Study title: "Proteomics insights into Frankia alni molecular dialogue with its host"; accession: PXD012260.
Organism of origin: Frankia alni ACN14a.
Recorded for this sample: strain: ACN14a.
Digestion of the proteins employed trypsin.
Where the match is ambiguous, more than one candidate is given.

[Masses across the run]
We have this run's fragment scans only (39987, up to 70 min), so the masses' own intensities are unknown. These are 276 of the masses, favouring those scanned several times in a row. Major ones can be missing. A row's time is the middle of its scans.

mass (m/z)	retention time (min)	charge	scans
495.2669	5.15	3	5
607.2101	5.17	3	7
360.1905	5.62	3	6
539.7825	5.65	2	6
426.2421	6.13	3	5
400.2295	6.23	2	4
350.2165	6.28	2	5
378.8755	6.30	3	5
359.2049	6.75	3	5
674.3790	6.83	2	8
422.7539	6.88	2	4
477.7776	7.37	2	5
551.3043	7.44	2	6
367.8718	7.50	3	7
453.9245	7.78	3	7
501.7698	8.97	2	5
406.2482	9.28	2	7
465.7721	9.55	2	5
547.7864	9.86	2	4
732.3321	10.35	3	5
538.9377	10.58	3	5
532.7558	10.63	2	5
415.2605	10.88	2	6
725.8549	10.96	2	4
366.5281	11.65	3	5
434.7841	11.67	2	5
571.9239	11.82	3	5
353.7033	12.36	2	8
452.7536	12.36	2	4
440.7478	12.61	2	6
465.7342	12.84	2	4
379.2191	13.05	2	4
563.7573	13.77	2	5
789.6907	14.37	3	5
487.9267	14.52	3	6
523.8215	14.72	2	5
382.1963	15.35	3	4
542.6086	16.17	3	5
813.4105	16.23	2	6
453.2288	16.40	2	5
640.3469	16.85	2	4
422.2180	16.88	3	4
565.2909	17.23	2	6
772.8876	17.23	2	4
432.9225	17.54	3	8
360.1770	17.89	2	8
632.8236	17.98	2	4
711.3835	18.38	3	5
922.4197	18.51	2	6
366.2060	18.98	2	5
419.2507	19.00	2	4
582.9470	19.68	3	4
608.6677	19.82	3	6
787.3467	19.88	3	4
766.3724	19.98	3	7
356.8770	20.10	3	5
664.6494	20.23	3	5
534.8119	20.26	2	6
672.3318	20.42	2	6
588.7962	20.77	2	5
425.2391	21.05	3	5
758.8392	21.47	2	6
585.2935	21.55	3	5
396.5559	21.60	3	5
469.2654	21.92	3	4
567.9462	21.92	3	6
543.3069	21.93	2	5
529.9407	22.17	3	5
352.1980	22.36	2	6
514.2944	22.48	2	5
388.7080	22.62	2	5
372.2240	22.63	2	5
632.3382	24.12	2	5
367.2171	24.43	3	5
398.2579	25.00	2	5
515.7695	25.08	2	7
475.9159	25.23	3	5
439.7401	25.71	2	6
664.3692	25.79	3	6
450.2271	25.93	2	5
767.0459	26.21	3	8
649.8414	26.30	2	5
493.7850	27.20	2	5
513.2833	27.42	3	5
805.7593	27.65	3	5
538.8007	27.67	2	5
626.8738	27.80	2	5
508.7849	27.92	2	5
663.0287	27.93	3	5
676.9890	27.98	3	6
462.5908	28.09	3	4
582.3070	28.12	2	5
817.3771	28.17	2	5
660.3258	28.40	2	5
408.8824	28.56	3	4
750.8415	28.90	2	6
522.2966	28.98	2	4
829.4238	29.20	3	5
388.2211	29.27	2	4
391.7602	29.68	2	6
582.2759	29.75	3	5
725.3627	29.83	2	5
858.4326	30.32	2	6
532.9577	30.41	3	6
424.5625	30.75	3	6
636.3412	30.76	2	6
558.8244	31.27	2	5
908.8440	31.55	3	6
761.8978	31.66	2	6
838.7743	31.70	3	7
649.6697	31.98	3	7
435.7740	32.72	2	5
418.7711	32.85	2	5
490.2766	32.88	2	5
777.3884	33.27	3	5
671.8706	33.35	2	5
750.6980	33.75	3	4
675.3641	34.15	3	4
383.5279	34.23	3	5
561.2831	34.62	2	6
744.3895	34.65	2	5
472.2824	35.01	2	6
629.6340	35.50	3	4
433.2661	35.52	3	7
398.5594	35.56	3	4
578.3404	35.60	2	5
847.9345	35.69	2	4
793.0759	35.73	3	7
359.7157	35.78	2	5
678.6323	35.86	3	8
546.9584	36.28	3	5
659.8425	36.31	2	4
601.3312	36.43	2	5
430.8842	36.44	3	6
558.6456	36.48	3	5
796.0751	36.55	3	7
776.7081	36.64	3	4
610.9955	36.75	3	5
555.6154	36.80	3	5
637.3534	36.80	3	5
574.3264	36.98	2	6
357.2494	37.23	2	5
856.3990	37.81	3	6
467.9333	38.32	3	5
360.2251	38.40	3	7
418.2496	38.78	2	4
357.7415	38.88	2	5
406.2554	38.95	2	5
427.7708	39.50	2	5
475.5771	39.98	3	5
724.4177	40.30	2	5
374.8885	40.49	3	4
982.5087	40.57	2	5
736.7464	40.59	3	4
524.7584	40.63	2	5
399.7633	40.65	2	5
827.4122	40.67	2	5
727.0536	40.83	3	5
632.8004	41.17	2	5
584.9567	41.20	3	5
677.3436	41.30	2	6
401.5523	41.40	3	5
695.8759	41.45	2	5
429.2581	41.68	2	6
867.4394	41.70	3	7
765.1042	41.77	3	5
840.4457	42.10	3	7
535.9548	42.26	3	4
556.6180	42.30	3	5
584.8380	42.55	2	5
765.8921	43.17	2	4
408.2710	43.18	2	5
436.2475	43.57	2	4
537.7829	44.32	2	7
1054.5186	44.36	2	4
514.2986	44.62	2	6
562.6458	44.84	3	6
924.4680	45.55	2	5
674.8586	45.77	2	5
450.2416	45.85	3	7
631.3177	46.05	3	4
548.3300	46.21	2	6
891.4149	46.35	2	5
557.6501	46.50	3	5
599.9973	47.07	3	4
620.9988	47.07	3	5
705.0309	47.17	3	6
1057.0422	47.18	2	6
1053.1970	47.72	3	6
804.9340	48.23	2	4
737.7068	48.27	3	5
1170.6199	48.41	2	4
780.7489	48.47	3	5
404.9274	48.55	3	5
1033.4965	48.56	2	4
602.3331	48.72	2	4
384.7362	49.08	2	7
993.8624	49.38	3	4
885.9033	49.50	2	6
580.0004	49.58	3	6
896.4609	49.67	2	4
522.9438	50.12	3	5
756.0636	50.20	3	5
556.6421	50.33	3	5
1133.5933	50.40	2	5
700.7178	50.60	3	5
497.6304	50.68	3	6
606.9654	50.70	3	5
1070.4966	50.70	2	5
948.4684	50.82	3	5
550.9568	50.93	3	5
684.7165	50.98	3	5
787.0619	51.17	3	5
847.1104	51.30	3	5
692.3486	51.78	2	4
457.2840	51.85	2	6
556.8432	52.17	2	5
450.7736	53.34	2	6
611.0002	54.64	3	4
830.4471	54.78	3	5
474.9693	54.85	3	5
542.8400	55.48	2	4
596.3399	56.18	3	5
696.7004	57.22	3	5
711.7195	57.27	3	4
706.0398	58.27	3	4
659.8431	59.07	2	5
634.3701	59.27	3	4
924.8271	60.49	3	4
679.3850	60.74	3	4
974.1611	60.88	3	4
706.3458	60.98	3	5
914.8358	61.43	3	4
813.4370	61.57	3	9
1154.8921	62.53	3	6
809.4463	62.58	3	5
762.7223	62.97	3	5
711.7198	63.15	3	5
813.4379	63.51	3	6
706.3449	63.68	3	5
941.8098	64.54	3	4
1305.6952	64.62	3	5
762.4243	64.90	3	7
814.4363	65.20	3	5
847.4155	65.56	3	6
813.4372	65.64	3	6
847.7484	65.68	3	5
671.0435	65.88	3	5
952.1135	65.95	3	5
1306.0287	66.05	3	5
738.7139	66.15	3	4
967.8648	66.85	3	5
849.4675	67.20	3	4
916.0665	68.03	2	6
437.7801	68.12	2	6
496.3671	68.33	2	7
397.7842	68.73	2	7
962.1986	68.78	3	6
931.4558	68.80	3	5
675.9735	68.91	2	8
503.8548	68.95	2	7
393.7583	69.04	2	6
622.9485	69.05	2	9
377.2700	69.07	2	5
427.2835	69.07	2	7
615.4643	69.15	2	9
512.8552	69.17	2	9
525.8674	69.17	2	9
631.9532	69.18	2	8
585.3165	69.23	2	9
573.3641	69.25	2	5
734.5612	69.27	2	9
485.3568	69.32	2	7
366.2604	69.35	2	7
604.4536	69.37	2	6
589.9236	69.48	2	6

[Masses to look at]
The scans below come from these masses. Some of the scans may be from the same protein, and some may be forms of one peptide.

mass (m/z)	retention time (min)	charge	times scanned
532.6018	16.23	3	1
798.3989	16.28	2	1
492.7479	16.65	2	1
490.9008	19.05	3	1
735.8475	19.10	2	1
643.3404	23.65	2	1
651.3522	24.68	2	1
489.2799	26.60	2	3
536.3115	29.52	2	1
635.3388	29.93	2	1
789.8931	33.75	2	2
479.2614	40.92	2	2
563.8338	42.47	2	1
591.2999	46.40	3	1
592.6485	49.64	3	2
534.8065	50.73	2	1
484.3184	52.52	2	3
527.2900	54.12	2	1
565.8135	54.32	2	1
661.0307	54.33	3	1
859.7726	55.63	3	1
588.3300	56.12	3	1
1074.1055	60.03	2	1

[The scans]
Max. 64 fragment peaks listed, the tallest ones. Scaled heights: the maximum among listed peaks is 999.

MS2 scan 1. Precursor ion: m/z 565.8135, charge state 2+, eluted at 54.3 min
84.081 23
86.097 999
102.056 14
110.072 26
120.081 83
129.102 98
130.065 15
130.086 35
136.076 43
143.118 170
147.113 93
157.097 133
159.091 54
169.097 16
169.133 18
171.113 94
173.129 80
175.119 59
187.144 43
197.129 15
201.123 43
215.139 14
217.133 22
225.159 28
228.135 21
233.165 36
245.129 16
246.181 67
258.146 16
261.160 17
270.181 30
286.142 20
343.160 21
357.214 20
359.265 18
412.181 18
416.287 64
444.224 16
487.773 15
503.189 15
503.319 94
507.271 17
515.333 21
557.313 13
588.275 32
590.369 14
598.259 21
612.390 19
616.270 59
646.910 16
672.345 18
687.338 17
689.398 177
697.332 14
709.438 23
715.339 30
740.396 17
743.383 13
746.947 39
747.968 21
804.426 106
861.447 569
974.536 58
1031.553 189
Putative peptide: VGIGDWSGLVK
Confidence: 0.99
From: GDP-mannose 4,6-dehydratase (gmd, Q0RP29)
Peaks accounted for: 84.081 immonium K-NH3; 86.097 immonium L/I; 129.102 a2; 130.086 y1-NH3; 143.118 internal GI-CO; 147.113 y1; 157.097 b2; 159.091 immonium W; 171.113 internal GI; 228.135 internal GIG; 246.181 y2; 258.146 internal SGL; 270.181 b3; 286.142 internal IGD; 343.160 internal GIGD; 357.214 internal SGLV; 359.265 y3; 416.287 y4; 444.224 internal WSGL; 487.773 y9²⁺; 503.319 y5; 507.271 y10-H2O²⁺; 689.398 y6; 697.332 b7-H2O; 715.339 b7; 804.426 y7; 861.447 y8; 974.536 y9; 1031.553 y10

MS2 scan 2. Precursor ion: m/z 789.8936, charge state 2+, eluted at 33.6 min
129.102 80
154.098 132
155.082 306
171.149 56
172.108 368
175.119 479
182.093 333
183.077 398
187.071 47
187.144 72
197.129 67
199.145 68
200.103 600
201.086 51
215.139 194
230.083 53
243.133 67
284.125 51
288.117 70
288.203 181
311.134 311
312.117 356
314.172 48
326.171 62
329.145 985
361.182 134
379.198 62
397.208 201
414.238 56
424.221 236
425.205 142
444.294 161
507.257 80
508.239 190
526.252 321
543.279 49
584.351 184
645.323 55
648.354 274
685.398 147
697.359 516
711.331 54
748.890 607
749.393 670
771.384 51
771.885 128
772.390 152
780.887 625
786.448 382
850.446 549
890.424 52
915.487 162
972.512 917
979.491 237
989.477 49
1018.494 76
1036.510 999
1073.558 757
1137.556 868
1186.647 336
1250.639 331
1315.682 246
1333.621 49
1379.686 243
Putative peptide: QAELTGETTGM(ox)GVLR
Confidence: 0.99
From: GDP-mannose 4,6-dehydratase (gmd, Q0RP29)
Peaks accounted for: 172.108 a2; 175.119 y1; 182.093 b2-H2O; 183.077 b2-NH3; 187.071 internal GE; 187.144 internal LT-CO; 197.129 internal LT-H2O; 200.103 b2; 201.086 internal AE; 215.139 internal LT; 243.133 internal EL; 288.117 internal TGE; 288.203 y2; 311.134 b3-H2O; 312.117 b3-NH3; 314.172 internal AEL; 329.145 b3; 424.221 b4-H2O; 425.205 b4-NH3; 444.294 y4; 526.252 b5-NH3; 543.279 b5; 584.351 y6-CH4SO; 648.354 y6; 685.398 y7-CH4SO; 711.331 b7-H2O; 749.393 y7; 780.887 p-H2O²⁺; 786.448 y8-CH4SO; 850.446 y8; 915.487 y9-CH4SO; 972.512 y10-CH4SO; 979.491 y9; 1018.494 y10-H2O; 1036.510 y10; 1073.558 y11-CH4SO; 1137.556 y11; 1186.647 y12-CH4SO; 1250.639 y12; 1315.682 y13-CH4SO; 1379.686 y13

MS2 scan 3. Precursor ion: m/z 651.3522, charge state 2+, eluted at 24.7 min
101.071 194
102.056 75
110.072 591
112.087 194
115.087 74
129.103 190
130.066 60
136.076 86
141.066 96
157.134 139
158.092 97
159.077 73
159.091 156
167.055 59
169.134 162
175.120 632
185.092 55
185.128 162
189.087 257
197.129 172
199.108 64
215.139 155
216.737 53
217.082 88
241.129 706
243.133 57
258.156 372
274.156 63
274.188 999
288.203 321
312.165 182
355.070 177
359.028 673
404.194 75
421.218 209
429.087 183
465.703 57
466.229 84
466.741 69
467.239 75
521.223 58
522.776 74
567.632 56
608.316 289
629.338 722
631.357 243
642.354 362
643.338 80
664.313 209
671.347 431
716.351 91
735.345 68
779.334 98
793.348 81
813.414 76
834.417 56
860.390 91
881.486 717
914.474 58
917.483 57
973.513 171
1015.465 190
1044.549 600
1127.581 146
Putative peptide: TRYPLPTSGPGR
Confidence: 0.90
From: Oxidoreductase (FRAAL5078, Q0RFM4)
Peaks accounted for: 112.087 immonium R-NH3; 136.076 immonium Y; 158.092 y1-NH3; 175.120 y1; 241.129 b2-NH3; 258.156 b2; 312.165 y3-NH3; 404.194 b3-NH3; 421.218 b3; 522.776 y10²⁺; 631.357 b5; 642.354 p-H2O²⁺; 671.347 y7; 881.486 y9; 973.513 b9; 1044.549 y10; 1127.581 b11

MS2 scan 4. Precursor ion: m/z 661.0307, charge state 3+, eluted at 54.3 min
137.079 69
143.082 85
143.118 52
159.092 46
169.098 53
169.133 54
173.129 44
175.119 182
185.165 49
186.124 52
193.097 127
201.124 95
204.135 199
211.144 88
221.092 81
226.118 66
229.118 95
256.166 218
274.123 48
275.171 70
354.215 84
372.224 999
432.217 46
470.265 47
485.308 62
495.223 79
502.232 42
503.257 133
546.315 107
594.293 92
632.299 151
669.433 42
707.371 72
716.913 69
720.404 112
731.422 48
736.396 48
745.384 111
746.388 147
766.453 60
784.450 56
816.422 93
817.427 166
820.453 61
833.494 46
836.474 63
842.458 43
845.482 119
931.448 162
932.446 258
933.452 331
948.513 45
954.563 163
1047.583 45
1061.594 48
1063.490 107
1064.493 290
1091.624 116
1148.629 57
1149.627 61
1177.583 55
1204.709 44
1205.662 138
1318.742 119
Putative peptide: AGYGTVEVLHGLDLAIPAGK
Confidence: 0.99
From: ABC transporter ATP-binding protein (FRAAL1483, Q0RQN4)
Peaks accounted for: 186.124 y2-H2O; 204.135 y2; 226.118 internal PAG; 274.123 b3-H2O; 275.171 y3; 354.215 y4-H2O; 372.224 y4; 485.308 y5; 546.315 y11²⁺; 669.433 y7; 716.913 y14²⁺; 766.453 y15²⁺; 784.450 y8; 836.474 y17-H2O²⁺; 845.482 y17²⁺; 954.563 y10; 1091.624 y11; 1204.709 y12

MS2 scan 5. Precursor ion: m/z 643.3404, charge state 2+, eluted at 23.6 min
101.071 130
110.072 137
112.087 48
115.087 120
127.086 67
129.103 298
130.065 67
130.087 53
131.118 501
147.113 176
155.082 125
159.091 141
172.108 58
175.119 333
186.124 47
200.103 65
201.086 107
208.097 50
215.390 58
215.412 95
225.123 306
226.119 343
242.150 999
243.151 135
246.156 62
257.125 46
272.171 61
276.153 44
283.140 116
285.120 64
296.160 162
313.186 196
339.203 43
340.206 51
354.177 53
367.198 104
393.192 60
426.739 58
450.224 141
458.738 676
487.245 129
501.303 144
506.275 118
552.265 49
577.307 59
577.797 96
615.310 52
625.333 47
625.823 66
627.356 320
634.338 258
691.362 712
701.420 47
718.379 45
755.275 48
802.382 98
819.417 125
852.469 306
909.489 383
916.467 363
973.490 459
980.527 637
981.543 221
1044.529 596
Putative peptide: LQAGPQGGAIM(ox)AR
Confidence: 0.99
From: Oxidoreductase (FRAAL5078, Q0RFM4)
Peaks accounted for: 101.071 immonium Q; 112.087 immonium R-NH3; 127.086 internal GP-CO; 155.082 internal GP; 172.108 internal QA-CO; 175.119 y1; 200.103 internal QA; 225.123 b2-NH3; 226.119 internal PQ; 242.150 b2; 246.156 y2; 257.125 internal QAG; 283.140 internal GPQ; 296.160 b3-NH3; 313.186 b3; 354.177 internal QAGP; 393.192 y3; 426.739 y9-CH4SO²⁺; 450.224 y9-NH3²⁺; 458.738 y9²⁺; 487.245 y10²⁺; 506.275 y4; 577.307 y5; 627.356 y7-CH4SO; 634.338 y6; 691.362 y7; 802.382 y8-NH3; 819.417 y8; 852.469 y9-CH4SO; 909.489 y10-CH4SO; 916.467 y9; 973.490 y10; 980.527 y11-CH4SO; 1044.529 y11

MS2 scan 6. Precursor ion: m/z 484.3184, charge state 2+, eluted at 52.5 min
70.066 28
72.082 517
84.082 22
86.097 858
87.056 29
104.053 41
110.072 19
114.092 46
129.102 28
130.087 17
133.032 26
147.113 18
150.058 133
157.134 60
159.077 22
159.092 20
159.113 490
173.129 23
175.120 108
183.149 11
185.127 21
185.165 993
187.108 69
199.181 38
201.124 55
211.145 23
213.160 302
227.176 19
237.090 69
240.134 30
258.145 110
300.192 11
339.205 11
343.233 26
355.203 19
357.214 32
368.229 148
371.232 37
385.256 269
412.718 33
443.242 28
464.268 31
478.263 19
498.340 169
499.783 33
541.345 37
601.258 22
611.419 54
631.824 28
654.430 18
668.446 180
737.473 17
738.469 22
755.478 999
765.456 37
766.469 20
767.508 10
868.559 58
Putative peptide: VLSGLIPLR
Confidence: 0.99
From: ABC transporter ATP-binding protein (FRAAL1483, Q0RQN4)
Peaks accounted for: 70.066 immonium P; 72.082 immonium V; 86.097 immonium L/I; 173.129 internal LS-CO; 175.120 y1; 183.149 internal IP-CO; 185.165 a2; 199.181 internal LI-CO; 201.124 internal LS; 211.145 internal IP; 213.160 b2; 227.176 internal LI; 240.134 internal LSG-H2O; 258.145 internal LSG; 300.192 b3; 339.205 b4-H2O; 357.214 b4; 368.229 y3-NH3; 371.232 internal LSGL; 385.256 y3; 498.340 y4; 611.419 y5; 668.446 y6; 737.473 y7-H2O; 755.478 y7; 868.559 y8

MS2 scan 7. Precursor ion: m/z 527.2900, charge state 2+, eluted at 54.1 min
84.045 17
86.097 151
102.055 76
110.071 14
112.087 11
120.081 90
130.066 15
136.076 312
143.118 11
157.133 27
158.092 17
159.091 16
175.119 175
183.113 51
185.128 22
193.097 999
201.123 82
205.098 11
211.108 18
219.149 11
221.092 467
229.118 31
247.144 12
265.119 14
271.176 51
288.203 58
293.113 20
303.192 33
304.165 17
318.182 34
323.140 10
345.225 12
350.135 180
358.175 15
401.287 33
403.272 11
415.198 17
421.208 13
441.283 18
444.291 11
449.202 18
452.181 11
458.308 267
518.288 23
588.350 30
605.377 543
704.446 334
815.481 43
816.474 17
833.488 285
Putative peptide: GYEVFGLIR
Confidence: 0.99
From: a variant or close relative of GDP-mannose 4,6-dehydratase (gmd, Q0RP29)
Peaks accounted for: 84.045 immonium E-H2O; 86.097 immonium L/I; 102.055 immonium E; 112.087 immonium R-NH3; 120.081 immonium F; 136.076 immonium Y; 158.092 y1-NH3; 175.119 y1; 193.097 a2; 201.123 internal EV-CO; 205.098 internal FG; 211.108 internal EV-H2O; 219.149 internal VF-CO; 221.092 b2; 229.118 internal EV; 247.144 internal VF; 265.119 internal YE-CO; 271.176 y2-NH3; 288.203 y2; 293.113 internal YE; 303.192 y5²⁺; 304.165 internal VFG; 318.182 internal FGL; 350.135 b3; 401.287 y3; 421.208 a4; 441.283 y4-NH3; 449.202 b4; 458.308 y4; 518.288 p-H2O²⁺; 588.350 y5-NH3; 605.377 y5; 704.446 y6; 815.481 y7-H2O; 833.488 y7

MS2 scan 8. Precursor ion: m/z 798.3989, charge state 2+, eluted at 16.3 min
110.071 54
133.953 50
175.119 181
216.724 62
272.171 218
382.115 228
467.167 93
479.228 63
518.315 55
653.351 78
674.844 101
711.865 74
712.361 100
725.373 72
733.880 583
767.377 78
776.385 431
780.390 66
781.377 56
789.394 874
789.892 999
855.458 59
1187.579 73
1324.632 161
Putative peptide: ETPQRETTPFHPR
Confidence: 0.99
From: GDP-mannose 4,6-dehydratase (gmd, Q0RP29)
Peaks accounted for: 110.071 immonium H; 175.119 y1; 272.171 y2; 653.351 y5; 674.844 y11-NH3²⁺; 725.373 y12-NH3²⁺; 733.880 y12²⁺; 789.394 p-H2O²⁺; 789.892 p-NH3²⁺; 855.458 y7; 1187.579 b10; 1324.632 b11

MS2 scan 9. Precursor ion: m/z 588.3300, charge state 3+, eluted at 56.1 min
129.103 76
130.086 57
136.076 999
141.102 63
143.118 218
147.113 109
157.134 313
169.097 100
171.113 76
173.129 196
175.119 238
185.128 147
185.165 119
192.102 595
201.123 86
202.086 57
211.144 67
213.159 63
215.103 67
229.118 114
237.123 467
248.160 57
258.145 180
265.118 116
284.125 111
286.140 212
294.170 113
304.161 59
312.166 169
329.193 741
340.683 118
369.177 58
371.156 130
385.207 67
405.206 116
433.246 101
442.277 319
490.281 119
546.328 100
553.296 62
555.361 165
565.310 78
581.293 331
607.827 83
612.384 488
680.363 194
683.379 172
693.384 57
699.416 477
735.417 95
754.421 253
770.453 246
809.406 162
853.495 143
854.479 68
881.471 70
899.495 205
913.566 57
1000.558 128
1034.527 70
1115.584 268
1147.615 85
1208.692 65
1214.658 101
Putative peptide: ALPADSPLVEASGLIPGR
Confidence: 0.99
From: Oxidoreductase (FRAAL5078, Q0RFM4)
Peaks accounted for: 157.134 a2; 175.119 y1; 185.128 b2; 258.145 internal SGL; 284.125 internal PAD; 312.166 y3-NH3; 329.193 y3; 371.156 internal PADS; 442.277 y4; 555.361 y5; 581.293 internal PADSPL; 612.384 y6; 699.416 y7; 770.453 y8; 899.495 y9; 1208.692 y12

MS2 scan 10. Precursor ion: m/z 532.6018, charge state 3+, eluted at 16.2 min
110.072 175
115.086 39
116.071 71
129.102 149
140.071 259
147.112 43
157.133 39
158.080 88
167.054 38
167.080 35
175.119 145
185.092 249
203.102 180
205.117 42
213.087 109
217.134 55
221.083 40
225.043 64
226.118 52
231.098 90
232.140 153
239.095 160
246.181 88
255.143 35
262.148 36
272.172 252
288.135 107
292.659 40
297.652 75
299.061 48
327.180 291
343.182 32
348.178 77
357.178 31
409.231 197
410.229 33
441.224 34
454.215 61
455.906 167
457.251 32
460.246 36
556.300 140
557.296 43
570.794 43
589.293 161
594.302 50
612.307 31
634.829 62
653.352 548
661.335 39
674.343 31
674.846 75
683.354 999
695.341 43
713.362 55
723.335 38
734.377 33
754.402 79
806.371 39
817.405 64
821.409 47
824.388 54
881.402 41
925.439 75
The same neutral mass as scan 8, in a different charge state and at about the same time. Shared peaks include that scan's y1, y2 and y5.
Putative peptide: ETPQRETTPFHPR
Confidence: 0.99
From: GDP-mannose 4,6-dehydratase (gmd, Q0RP29)
Peaks accounted for: 110.072 immonium H; 175.119 y1; 203.102 a2; 205.117 y3²⁺; 213.087 b2-H2O; 226.118 internal PQ; 231.098 b2; 255.143 y2-NH3; 272.172 y2; 297.652 b5-H2O²⁺; 327.180 y5²⁺; 409.231 y3; 455.906 y11³⁺; 556.300 y4; 570.794 y9²⁺; 594.302 b5-H2O; 612.307 b5; 634.829 y10²⁺; 653.352 y5; 674.343 y11-H2O²⁺; 674.846 y11-NH3²⁺; 683.354 y11²⁺; 713.362 internal PQRETT; 723.335 b6-H2O; 754.402 y6; 824.388 b7-H2O; 925.439 b8-H2O

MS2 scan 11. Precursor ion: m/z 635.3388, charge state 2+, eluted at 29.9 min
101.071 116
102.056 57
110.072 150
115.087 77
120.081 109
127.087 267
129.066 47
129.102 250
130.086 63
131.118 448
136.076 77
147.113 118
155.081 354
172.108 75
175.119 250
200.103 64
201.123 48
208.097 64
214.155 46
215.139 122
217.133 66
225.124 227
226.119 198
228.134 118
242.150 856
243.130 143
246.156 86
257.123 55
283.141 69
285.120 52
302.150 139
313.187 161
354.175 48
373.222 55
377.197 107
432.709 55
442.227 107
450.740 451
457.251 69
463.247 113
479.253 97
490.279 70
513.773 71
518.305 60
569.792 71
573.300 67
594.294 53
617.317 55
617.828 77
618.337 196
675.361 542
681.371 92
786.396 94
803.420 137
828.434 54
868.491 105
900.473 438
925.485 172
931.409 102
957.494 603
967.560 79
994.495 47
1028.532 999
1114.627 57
Against scan 5, this peptide measures about 16.00 Da lighter. Recurring here: that scan's b2, b3, y1 and y2. Shifted by that mass: that scan's y3 to 377.197, y4 to 490.279, y6 to 618.337, y7 to 675.361, y8 to 803.420.
Putative peptide: LQAGPQGGAIMAR
Confidence: 0.99
From: Oxidoreductase (FRAAL5078, Q0RFM4)
Peaks accounted for: 101.071 immonium Q; 127.087 internal GP-CO; 129.066 internal AG; 155.081 internal GP; 172.108 internal QA-CO; 175.119 y1; 200.103 internal QA; 214.155 a2; 225.124 b2-NH3; 226.119 internal PQ; 242.150 b2; 246.156 y2; 257.123 internal QAG; 283.141 internal GPQ; 313.187 b3; 354.175 internal QAGP; 377.197 y3; 442.227 y9-NH3²⁺; 450.740 y9²⁺; 479.253 y10²⁺; 490.279 y4; 618.337 y6; 675.361 y7; 786.396 y8-NH3; 803.420 y8; 900.473 y9; 957.494 y10; 1028.532 y11

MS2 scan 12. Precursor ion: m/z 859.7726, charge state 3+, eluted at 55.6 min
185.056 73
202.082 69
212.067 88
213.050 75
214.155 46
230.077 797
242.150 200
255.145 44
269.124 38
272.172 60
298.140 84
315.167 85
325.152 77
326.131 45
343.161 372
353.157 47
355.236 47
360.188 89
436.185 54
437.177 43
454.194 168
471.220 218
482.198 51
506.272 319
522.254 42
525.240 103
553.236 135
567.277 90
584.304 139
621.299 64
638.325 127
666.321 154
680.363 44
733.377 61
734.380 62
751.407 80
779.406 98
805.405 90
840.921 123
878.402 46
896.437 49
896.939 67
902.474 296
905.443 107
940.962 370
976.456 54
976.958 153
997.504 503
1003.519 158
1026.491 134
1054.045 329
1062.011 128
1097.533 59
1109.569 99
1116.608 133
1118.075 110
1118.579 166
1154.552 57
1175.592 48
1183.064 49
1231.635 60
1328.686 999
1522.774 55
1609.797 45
Putative peptide: DNLQIIAEASGHPDITPALDSFPR
Confidence: 0.99
From: ABC transporter ATP-binding protein (FRAAL1483, Q0RQN4)
Peaks accounted for: 202.082 a2; 212.067 b2-H2O; 213.050 b2-NH3; 214.155 internal LQ-CO; 230.077 b2; 242.150 internal LQ; 255.145 y2-NH3; 272.172 y2; 315.167 a3; 325.152 b3-H2O; 343.161 b3; 353.157 internal ASGH; 355.236 internal LQI; 454.194 b4-NH3; 471.220 b4; 506.272 y4; 567.277 b5-NH3; 584.304 b5; 621.299 y5; 680.363 b6-NH3; 733.377 y13²⁺; 734.380 y6; 840.921 y16²⁺; 896.437 y17-H2O²⁺; 896.939 y17-H2O²⁺+i; 902.474 y8; 905.443 y17²⁺; 940.962 y18²⁺; 997.504 y19²⁺; 1003.519 y9; 1054.045 y20²⁺; 1109.569 y21-NH3²⁺; 1116.608 y10; 1118.075 y21²⁺; 1118.579 y21²⁺+i; 1231.635 y11; 1328.686 y12; 1522.774 y14; 1609.797 y15

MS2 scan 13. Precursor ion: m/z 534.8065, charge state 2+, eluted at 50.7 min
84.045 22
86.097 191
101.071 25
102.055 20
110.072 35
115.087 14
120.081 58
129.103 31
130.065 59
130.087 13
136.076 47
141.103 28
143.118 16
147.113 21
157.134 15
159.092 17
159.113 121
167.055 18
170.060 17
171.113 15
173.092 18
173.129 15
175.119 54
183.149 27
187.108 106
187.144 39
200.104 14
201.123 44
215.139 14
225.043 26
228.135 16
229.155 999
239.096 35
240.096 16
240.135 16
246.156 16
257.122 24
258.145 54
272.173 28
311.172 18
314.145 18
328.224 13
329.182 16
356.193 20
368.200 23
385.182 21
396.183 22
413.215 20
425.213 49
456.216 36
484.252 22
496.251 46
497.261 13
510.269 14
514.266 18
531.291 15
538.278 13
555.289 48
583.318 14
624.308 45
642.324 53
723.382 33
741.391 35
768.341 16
Putative peptide: SVAAGGAQVVPL
Confidence: 0.99
From: Oxidoreductase (FRAAL5078, Q0RFM4)
Peaks accounted for: 84.045 immonium Q-NH3; 86.097 immonium L/I; 101.071 immonium Q; 143.118 internal VA-CO; 159.113 a2; 171.113 internal VA; 187.108 b2; 200.104 internal AQ; 228.135 internal QV; 229.155 y2; 240.135 b3-H2O; 258.145 b3; 311.172 b4-H2O; 314.145 internal GGAQ; 328.224 y3; 329.182 b4; 356.193 internal GAQV; 425.213 b6-H2O; 496.251 b7-H2O; 514.266 b7; 624.308 b8-H2O; 642.324 b8; 723.382 b9-H2O; 741.391 b9

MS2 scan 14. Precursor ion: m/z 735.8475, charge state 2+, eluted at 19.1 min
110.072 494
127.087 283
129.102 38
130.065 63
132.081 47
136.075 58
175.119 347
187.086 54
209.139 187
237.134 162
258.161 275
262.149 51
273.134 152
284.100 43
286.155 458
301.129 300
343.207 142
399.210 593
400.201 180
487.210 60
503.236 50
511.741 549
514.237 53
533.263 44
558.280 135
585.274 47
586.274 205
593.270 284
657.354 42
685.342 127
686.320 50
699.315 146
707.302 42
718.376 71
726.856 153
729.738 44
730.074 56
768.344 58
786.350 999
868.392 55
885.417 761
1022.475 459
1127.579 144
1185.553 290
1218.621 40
Putative peptide: VWYHVSNADHSR
Confidence: 0.99
From: Oxidoreductase (FRAAL5078, Q0RFM4)
Peaks accounted for: 110.072 immonium H; 136.075 immonium Y; 175.119 y1; 209.139 internal HV-CO; 237.134 internal HV; 258.161 a2; 262.149 y2; 273.134 internal YH-CO; 286.155 b2; 301.129 internal YH; 399.210 y3; 400.201 internal YHV; 487.210 internal WYH; 511.741 y9²⁺; 514.237 y4; 558.280 a4; 585.274 y5; 586.274 b4; 593.270 y10²⁺; 657.354 a5; 685.342 b5; 686.320 y11²⁺; 699.315 y6; 768.344 y7-H2O; 786.350 y7; 868.392 y8-NH3; 885.417 y8; 1022.475 y9

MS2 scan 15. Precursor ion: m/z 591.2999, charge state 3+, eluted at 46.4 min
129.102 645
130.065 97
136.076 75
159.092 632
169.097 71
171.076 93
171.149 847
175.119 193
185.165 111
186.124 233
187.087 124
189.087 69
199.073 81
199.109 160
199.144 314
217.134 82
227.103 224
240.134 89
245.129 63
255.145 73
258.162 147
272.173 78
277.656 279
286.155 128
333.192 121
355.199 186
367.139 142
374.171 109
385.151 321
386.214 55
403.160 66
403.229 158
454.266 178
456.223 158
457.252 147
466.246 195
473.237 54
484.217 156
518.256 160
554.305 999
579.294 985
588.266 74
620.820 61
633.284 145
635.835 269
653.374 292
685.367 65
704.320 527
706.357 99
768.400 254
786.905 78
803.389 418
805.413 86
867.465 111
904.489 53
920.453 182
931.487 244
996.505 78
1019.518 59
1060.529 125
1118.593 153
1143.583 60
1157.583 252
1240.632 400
Putative peptide: ESWVIPEKVADDVER
Confidence: 0.99
From: Oxidoreductase (FRAAL5078, Q0RFM4)
Peaks accounted for: 159.092 immonium W; 175.119 y1; 189.087 a2; 199.073 b2-H2O; 355.199 internal PEK; 385.151 b3-H2O; 403.160 b3; 403.229 y3; 454.266 internal PEKV; 466.246 y8²⁺; 484.217 b4-H2O; 518.256 y4; 579.294 y10²⁺; 633.284 y5; 635.835 y11²⁺; 685.367 y12²⁺; 704.320 y6; 803.389 y7; 931.487 y8; 1060.529 y9; 1157.583 y10
Probably mixed in: VVFGKPFEVDVPANPR (3+), giving 199.144 b2; 272.173 y2; 386.214 y3; 457.252 y4; 554.305 y5; 653.374 y6; 768.400 y7; 867.465 y8; 904.489 b8; 996.505 y9; 1118.593 b10; 1143.583 y10; 1240.632 y11

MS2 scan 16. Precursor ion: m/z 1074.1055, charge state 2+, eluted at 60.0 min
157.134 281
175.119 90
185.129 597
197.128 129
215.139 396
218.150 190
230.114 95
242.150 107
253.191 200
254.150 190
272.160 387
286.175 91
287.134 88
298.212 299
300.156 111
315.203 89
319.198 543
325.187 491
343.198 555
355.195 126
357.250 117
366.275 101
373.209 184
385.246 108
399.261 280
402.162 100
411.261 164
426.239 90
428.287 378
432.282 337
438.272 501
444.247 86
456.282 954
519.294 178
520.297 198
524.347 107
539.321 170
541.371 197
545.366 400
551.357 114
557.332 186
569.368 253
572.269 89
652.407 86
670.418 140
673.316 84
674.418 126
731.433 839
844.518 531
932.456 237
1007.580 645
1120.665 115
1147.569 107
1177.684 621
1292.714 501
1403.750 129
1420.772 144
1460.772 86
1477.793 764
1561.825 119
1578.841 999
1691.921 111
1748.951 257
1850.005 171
Putative peptide: ALITGITGQDGLYLGELLTAK
Confidence: 0.99
From: GDP-mannose 4,6-dehydratase (gmd, Q0RP29)
Peaks accounted for: 157.134 a2; 185.129 b2; 197.128 internal IT-H2O; 215.139 internal IT; 218.150 y2; 254.150 internal ITG-H2O; 272.160 internal ITG; 286.175 internal LTA; 287.134 internal TGQ; 298.212 b3; 300.156 internal LGE; 319.198 y3; 373.209 internal TGIT; 385.246 internal LITG; 399.261 b4; 402.162 internal TGQD; 428.287 a5; 432.282 y4; 438.272 b5-H2O; 456.282 b5; 541.371 a6; 545.366 y5; 551.357 b6-H2O; 569.368 b6; 652.407 b7-H2O; 670.418 b7; 674.418 y6; 731.433 y7; 844.518 y8; 1007.580 y9; 1120.665 y10; 1177.684 y11; 1292.714 y12; 1403.750 y13-NH3; 1420.772 y13; 1460.772 y14-NH3; 1477.793 y14; 1561.825 y15-NH3; 1578.841 y15; 1691.921 y16; 1748.951 y17; 1850.005 y18

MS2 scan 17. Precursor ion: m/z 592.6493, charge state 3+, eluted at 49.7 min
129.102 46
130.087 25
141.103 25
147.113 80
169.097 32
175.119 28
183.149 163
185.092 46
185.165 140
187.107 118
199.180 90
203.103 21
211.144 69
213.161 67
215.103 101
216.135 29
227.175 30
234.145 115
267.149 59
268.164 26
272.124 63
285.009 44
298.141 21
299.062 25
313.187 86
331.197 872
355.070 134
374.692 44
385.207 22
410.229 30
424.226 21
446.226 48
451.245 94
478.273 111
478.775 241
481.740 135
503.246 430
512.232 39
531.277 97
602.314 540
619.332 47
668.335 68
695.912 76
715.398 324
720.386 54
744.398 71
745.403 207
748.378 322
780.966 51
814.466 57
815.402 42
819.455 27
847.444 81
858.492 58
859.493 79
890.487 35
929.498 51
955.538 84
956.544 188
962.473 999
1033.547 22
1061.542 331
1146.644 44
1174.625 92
Putative peptide: FFRPAEVDVLVGDPSK
Confidence: 0.99
From: GDP-mannose 4,6-dehydratase (gmd, Q0RP29)
Peaks accounted for: 129.102 y1-H2O; 130.087 y1-NH3; 141.103 internal PA-CO; 147.113 y1; 169.097 internal PA; 185.092 internal PS; 185.165 internal VL-CO; 213.161 internal VL; 215.103 y4-NH3²⁺; 216.135 y2-H2O; 234.145 y2; 267.149 a2; 272.124 internal VGD; 298.141 internal PAE; 313.187 y3-H2O; 331.197 y3; 374.692 b6²⁺; 385.207 internal LVGD; 424.226 b7²⁺; 446.226 y4; 451.245 b3; 481.740 b8²⁺; 503.246 y5; 512.232 internal PAEVD; 531.277 b9²⁺; 602.314 y6; 619.332 b5; 715.398 y7; 720.386 a6; 748.378 b6; 814.466 y8; 819.455 a7; 847.444 b7; 929.498 y9; 962.473 b8; 1033.547 a9; 1061.542 b9; 1174.625 b10

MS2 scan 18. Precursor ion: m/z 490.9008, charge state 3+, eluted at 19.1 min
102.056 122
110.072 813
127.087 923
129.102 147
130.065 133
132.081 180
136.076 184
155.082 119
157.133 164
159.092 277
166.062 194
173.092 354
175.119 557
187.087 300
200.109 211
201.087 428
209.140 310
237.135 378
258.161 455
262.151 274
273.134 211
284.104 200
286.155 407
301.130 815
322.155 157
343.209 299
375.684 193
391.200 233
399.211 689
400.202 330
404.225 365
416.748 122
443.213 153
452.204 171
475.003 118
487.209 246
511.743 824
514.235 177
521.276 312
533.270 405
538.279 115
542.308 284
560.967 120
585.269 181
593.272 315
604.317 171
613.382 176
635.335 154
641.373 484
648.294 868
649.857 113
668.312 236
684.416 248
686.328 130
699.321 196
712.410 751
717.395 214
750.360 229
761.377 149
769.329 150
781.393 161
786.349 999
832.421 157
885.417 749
Same neutral mass as scan 14, at another charge and at about the same time. Recurring here: scan 14's y3, y4, y5, y6, y7, y8, y9²⁺ and y10²⁺.
Putative peptide: VWYHVSNADHSR
Confidence: 0.99
From: Oxidoreductase (FRAAL5078, Q0RFM4)
Peaks accounted for: 110.072 immonium H; 136.076 immonium Y; 159.092 immonium W; 175.119 y1; 200.109 y3²⁺; 258.161 a2; 262.151 y2; 286.155 b2; 399.211 y3; 443.213 y8²⁺; 487.209 internal WYH; 511.743 y9²⁺; 514.235 y4; 585.269 y5; 593.272 y10²⁺; 699.321 y6; 769.329 y7-NH3; 786.349 y7; 885.417 y8

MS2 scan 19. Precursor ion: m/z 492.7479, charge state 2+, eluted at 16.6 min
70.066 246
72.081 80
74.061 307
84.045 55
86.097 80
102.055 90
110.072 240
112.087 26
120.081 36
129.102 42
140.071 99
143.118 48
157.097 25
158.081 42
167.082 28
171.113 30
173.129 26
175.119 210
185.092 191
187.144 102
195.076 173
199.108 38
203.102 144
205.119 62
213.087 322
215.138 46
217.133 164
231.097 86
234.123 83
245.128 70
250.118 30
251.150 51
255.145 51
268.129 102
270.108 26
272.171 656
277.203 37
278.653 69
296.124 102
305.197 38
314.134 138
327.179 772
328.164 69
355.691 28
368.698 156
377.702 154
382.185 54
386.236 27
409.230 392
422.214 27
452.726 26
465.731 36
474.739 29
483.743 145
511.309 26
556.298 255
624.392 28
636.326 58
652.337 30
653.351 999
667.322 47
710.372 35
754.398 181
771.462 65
Compared with scan 8, the neutral mass is about 611.30 Da lighter. Recurring here: scan 8's y1, y2 and y5.
Putative peptide: ETTPFHPR
Confidence: 0.99
From: GDP-mannose 4,6-dehydratase (gmd, Q0RP29)
Peaks accounted for: 70.066 immonium P; 74.061 immonium T; 84.045 immonium E-H2O; 102.055 a1; 110.072 immonium H; 112.087 immonium R-NH3; 120.081 immonium F; 171.113 internal TP-CO; 175.119 y1; 199.108 internal TP; 203.102 a2; 213.087 b2-H2O; 217.133 internal PF-CO; 231.097 b2; 245.128 internal PF; 255.145 y2-NH3; 272.171 y2; 278.653 y4²⁺; 314.134 b3-H2O; 327.179 y5²⁺; 368.698 y6-H2O²⁺; 377.702 y6²⁺; 382.185 internal PFH; 409.230 y3; 483.743 p-H2O²⁺; 556.298 y4; 636.326 y5-NH3; 653.351 y5; 754.398 y6

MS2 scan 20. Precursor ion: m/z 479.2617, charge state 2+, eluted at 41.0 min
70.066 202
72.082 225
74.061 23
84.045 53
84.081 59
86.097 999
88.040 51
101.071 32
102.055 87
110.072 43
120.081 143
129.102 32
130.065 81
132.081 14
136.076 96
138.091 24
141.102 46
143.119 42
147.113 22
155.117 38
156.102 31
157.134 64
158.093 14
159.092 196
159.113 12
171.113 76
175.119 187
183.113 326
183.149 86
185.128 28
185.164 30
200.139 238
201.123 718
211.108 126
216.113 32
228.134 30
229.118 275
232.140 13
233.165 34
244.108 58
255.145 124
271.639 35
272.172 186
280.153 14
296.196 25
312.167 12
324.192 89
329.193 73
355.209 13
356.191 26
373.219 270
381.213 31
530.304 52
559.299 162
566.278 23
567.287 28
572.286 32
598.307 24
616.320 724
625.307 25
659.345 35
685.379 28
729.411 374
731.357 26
Putative peptide: EVLGWTPR
Confidence: 0.99
From: GDP-mannose 4,6-dehydratase (gmd, Q0RP29)
Peaks accounted for: 70.066 immonium P; 72.082 immonium V; 74.061 immonium T; 84.045 immonium E-H2O; 86.097 immonium L/I; 102.055 a1; 143.119 internal LG-CO; 158.093 y1-NH3; 159.092 immonium W; 171.113 internal LG; 175.119 y1; 201.123 a2; 211.108 b2-H2O; 216.113 internal GW-CO; 229.118 b2; 244.108 internal GW; 255.145 y2-NH3; 271.639 y4-NH3²⁺; 272.172 y2; 280.153 y4²⁺; 324.192 b3-H2O; 355.209 y3-H2O; 356.191 y3-NH3; 373.219 y3; 381.213 b4-H2O; 559.299 y4; 567.287 b5-H2O; 598.307 y5-H2O; 616.320 y5; 729.411 y6

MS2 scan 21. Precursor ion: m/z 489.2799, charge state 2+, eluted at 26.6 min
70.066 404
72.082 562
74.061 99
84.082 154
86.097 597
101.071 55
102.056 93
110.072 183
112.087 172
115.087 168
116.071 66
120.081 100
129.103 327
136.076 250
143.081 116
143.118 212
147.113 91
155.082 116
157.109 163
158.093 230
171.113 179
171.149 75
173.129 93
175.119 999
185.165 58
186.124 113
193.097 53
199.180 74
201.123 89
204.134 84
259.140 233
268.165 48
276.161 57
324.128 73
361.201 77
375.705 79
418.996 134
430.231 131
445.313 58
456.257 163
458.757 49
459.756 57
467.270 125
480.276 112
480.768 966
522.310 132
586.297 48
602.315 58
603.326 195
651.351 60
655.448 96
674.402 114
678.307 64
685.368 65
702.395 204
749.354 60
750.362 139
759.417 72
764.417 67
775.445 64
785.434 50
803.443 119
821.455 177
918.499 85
Putative peptide: RGIEFVTR
Confidence: 0.99
From: GDP-mannose 4,6-dehydratase (gmd, Q0RP29)
Peaks accounted for: 72.082 immonium V; 74.061 immonium T; 86.097 immonium L/I; 102.056 immonium E; 112.087 immonium R-NH3; 120.081 immonium F; 143.118 internal GI-CO; 157.109 y1-H2O; 158.093 y1-NH3; 171.113 internal GI; 173.129 internal VT-CO; 175.119 y1; 201.123 internal VT; 259.140 y2-NH3; 456.257 b4; 480.276 p-H2O²⁺; 480.768 p-NH3²⁺; 522.310 y4; 586.297 b5-NH3; 603.326 b5; 651.351 y5; 674.402 a6; 685.368 b6-NH3; 702.395 b6; 775.445 a7; 785.434 b7-H2O; 803.443 b7; 821.455 y7

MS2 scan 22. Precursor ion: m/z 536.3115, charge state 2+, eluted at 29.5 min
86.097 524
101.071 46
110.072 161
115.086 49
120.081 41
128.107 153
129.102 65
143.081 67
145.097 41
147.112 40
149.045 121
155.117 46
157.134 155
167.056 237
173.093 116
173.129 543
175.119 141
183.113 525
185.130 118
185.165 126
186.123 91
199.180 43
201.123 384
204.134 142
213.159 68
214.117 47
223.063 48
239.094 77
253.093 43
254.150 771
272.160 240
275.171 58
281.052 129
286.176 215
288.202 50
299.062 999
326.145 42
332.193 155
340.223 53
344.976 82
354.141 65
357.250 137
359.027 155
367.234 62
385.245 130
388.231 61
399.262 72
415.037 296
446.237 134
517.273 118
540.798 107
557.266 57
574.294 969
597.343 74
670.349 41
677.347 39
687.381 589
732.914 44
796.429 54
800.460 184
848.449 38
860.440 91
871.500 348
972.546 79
Putative peptide: VTALLGANGAGK
Confidence: 0.99
From: ABC transporter ATP-binding protein (FRAAL1483, Q0RQN4)
Peaks accounted for: 86.097 immonium L/I; 129.102 y1-H2O; 145.097 internal TA-CO; 147.112 y1; 157.134 internal AL-CO; 173.093 internal TA; 173.129 a2; 183.113 b2-H2O; 185.130 internal AL; 186.123 y2-H2O; 201.123 b2; 204.134 y2; 254.150 b3-H2O; 272.160 b3; 275.171 y3; 286.176 internal TAL; 332.193 y4; 357.250 a4; 367.234 b4-H2O; 385.245 b4; 399.262 internal TALL; 446.237 y5; 517.273 y6; 557.266 y7-NH3; 574.294 y7; 670.349 y8-NH3; 687.381 y8; 800.460 y9; 871.500 y10; 972.546 y11

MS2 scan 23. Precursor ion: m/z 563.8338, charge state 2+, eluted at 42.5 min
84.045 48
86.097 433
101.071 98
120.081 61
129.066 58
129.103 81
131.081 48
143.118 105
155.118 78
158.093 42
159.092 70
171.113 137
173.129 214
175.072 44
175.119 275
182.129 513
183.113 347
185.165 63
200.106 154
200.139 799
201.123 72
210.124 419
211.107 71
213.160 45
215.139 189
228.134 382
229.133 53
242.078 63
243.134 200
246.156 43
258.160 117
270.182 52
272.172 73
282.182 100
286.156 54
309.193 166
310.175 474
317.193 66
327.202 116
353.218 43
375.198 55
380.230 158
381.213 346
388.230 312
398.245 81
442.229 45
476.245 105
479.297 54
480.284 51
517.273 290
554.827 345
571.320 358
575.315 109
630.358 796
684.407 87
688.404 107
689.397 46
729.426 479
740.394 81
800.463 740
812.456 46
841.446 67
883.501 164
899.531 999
Putative peptide: QVVAVLEAAAR
Confidence: 0.99
From: Oxidoreductase (FRAAL5078, Q0RFM4)
Peaks accounted for: 84.045 immonium E-H2O; 86.097 immonium L/I; 101.071 a1; 143.118 internal VA-CO; 158.093 y1-NH3; 171.113 internal VA; 175.119 y1; 185.165 internal VL-CO; 200.139 a2; 210.124 b2-H2O; 211.107 b2-NH3; 213.160 internal VL; 228.134 b2; 246.156 y2; 270.182 internal VVA; 309.193 b3-H2O; 310.175 b3-NH3; 317.193 y3; 327.202 b3; 380.230 b4-H2O; 381.213 b4-NH3; 388.230 y4; 479.297 b5-H2O; 480.284 b5-NH3; 517.273 y5; 554.827 p-H2O²⁺; 630.358 y6; 729.426 y7; 800.463 y8; 899.531 y9
Probably mixed in: IEAQIPGLER (2+), giving 243.134 b2; 442.229 b4; 571.320 y5; 684.407 y6; 883.501 y8

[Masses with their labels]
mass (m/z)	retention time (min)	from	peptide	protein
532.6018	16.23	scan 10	ETPQRETTPFHPR	gmd
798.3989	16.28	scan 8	ETPQRETTPFHPR	gmd
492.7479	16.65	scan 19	ETTPFHPR	gmd
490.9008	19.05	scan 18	VWYHVSNADHSR	Oxidoreductase (Q0RFM4)
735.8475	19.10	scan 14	VWYHVSNADHSR	Oxidoreductase (Q0RFM4)
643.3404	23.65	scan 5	LQAGPQGGAIM(ox)AR	Oxidoreductase (Q0RFM4)
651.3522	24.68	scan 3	TRYPLPTSGPGR	Oxidoreductase (Q0RFM4)
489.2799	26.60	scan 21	RGIEFVTR	gmd
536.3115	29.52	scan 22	VTALLGANGAGK	ABC transporter ATP-binding protein (Q0RQN4)
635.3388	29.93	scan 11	LQAGPQGGAIMAR	Oxidoreductase (Q0RFM4)
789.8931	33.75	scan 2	QAELTGETTGM(ox)GVLR	gmd
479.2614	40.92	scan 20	EVLGWTPR	gmd
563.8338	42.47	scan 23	QVVAVLEAAAR	Oxidoreductase (Q0RFM4)
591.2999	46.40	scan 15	ESWVIPEKVADDVER	Oxidoreductase (Q0RFM4)
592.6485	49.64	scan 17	FFRPAEVDVLVGDPSK	gmd
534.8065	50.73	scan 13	SVAAGGAQVVPL	Oxidoreductase (Q0RFM4)
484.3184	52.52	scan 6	VLSGLIPLR	ABC transporter ATP-binding protein (Q0RQN4)
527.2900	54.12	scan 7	GYEVFGLIR	a variant or close relative of gmd
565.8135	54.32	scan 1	VGIGDWSGLVK	gmd
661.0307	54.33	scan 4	AGYGTVEVLHGLDLAIPAGK	ABC transporter ATP-binding protein (Q0RQN4)
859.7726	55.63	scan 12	DNLQIIAEASGHPDITPALDSFPR	ABC transporter ATP-binding protein (Q0RQN4)
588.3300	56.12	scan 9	ALPADSPLVEASGLIPGR	Oxidoreductase (Q0RFM4)
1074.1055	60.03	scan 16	ALITGITGQDGLYLGELLTAK	gmd

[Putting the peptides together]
- Scans 1, 2, 7, 8, 10, 16, 17, 19, 20 and 21: 9 peptides of GDP-mannose 4,6-dehydratase (gmd, Q0RP29) or of its close relatives.
- Scans 3, 5, 9, 11, 13, 14, 15, 18 and 23: 7 peptides of Oxidoreductase (FRAAL5078, Q0RFM4). These scans cover residues 95-112, 121-133, 141-155, 413-424, 510-521 and 551-573 of its 573 residues.
- Scans 4, 6, 12 and 22: 4 peptides of ABC transporter ATP-binding protein (FRAAL1483, Q0RQN4). These scans cover residues 15-46, 52-60 and 101-124 of its 232 residues.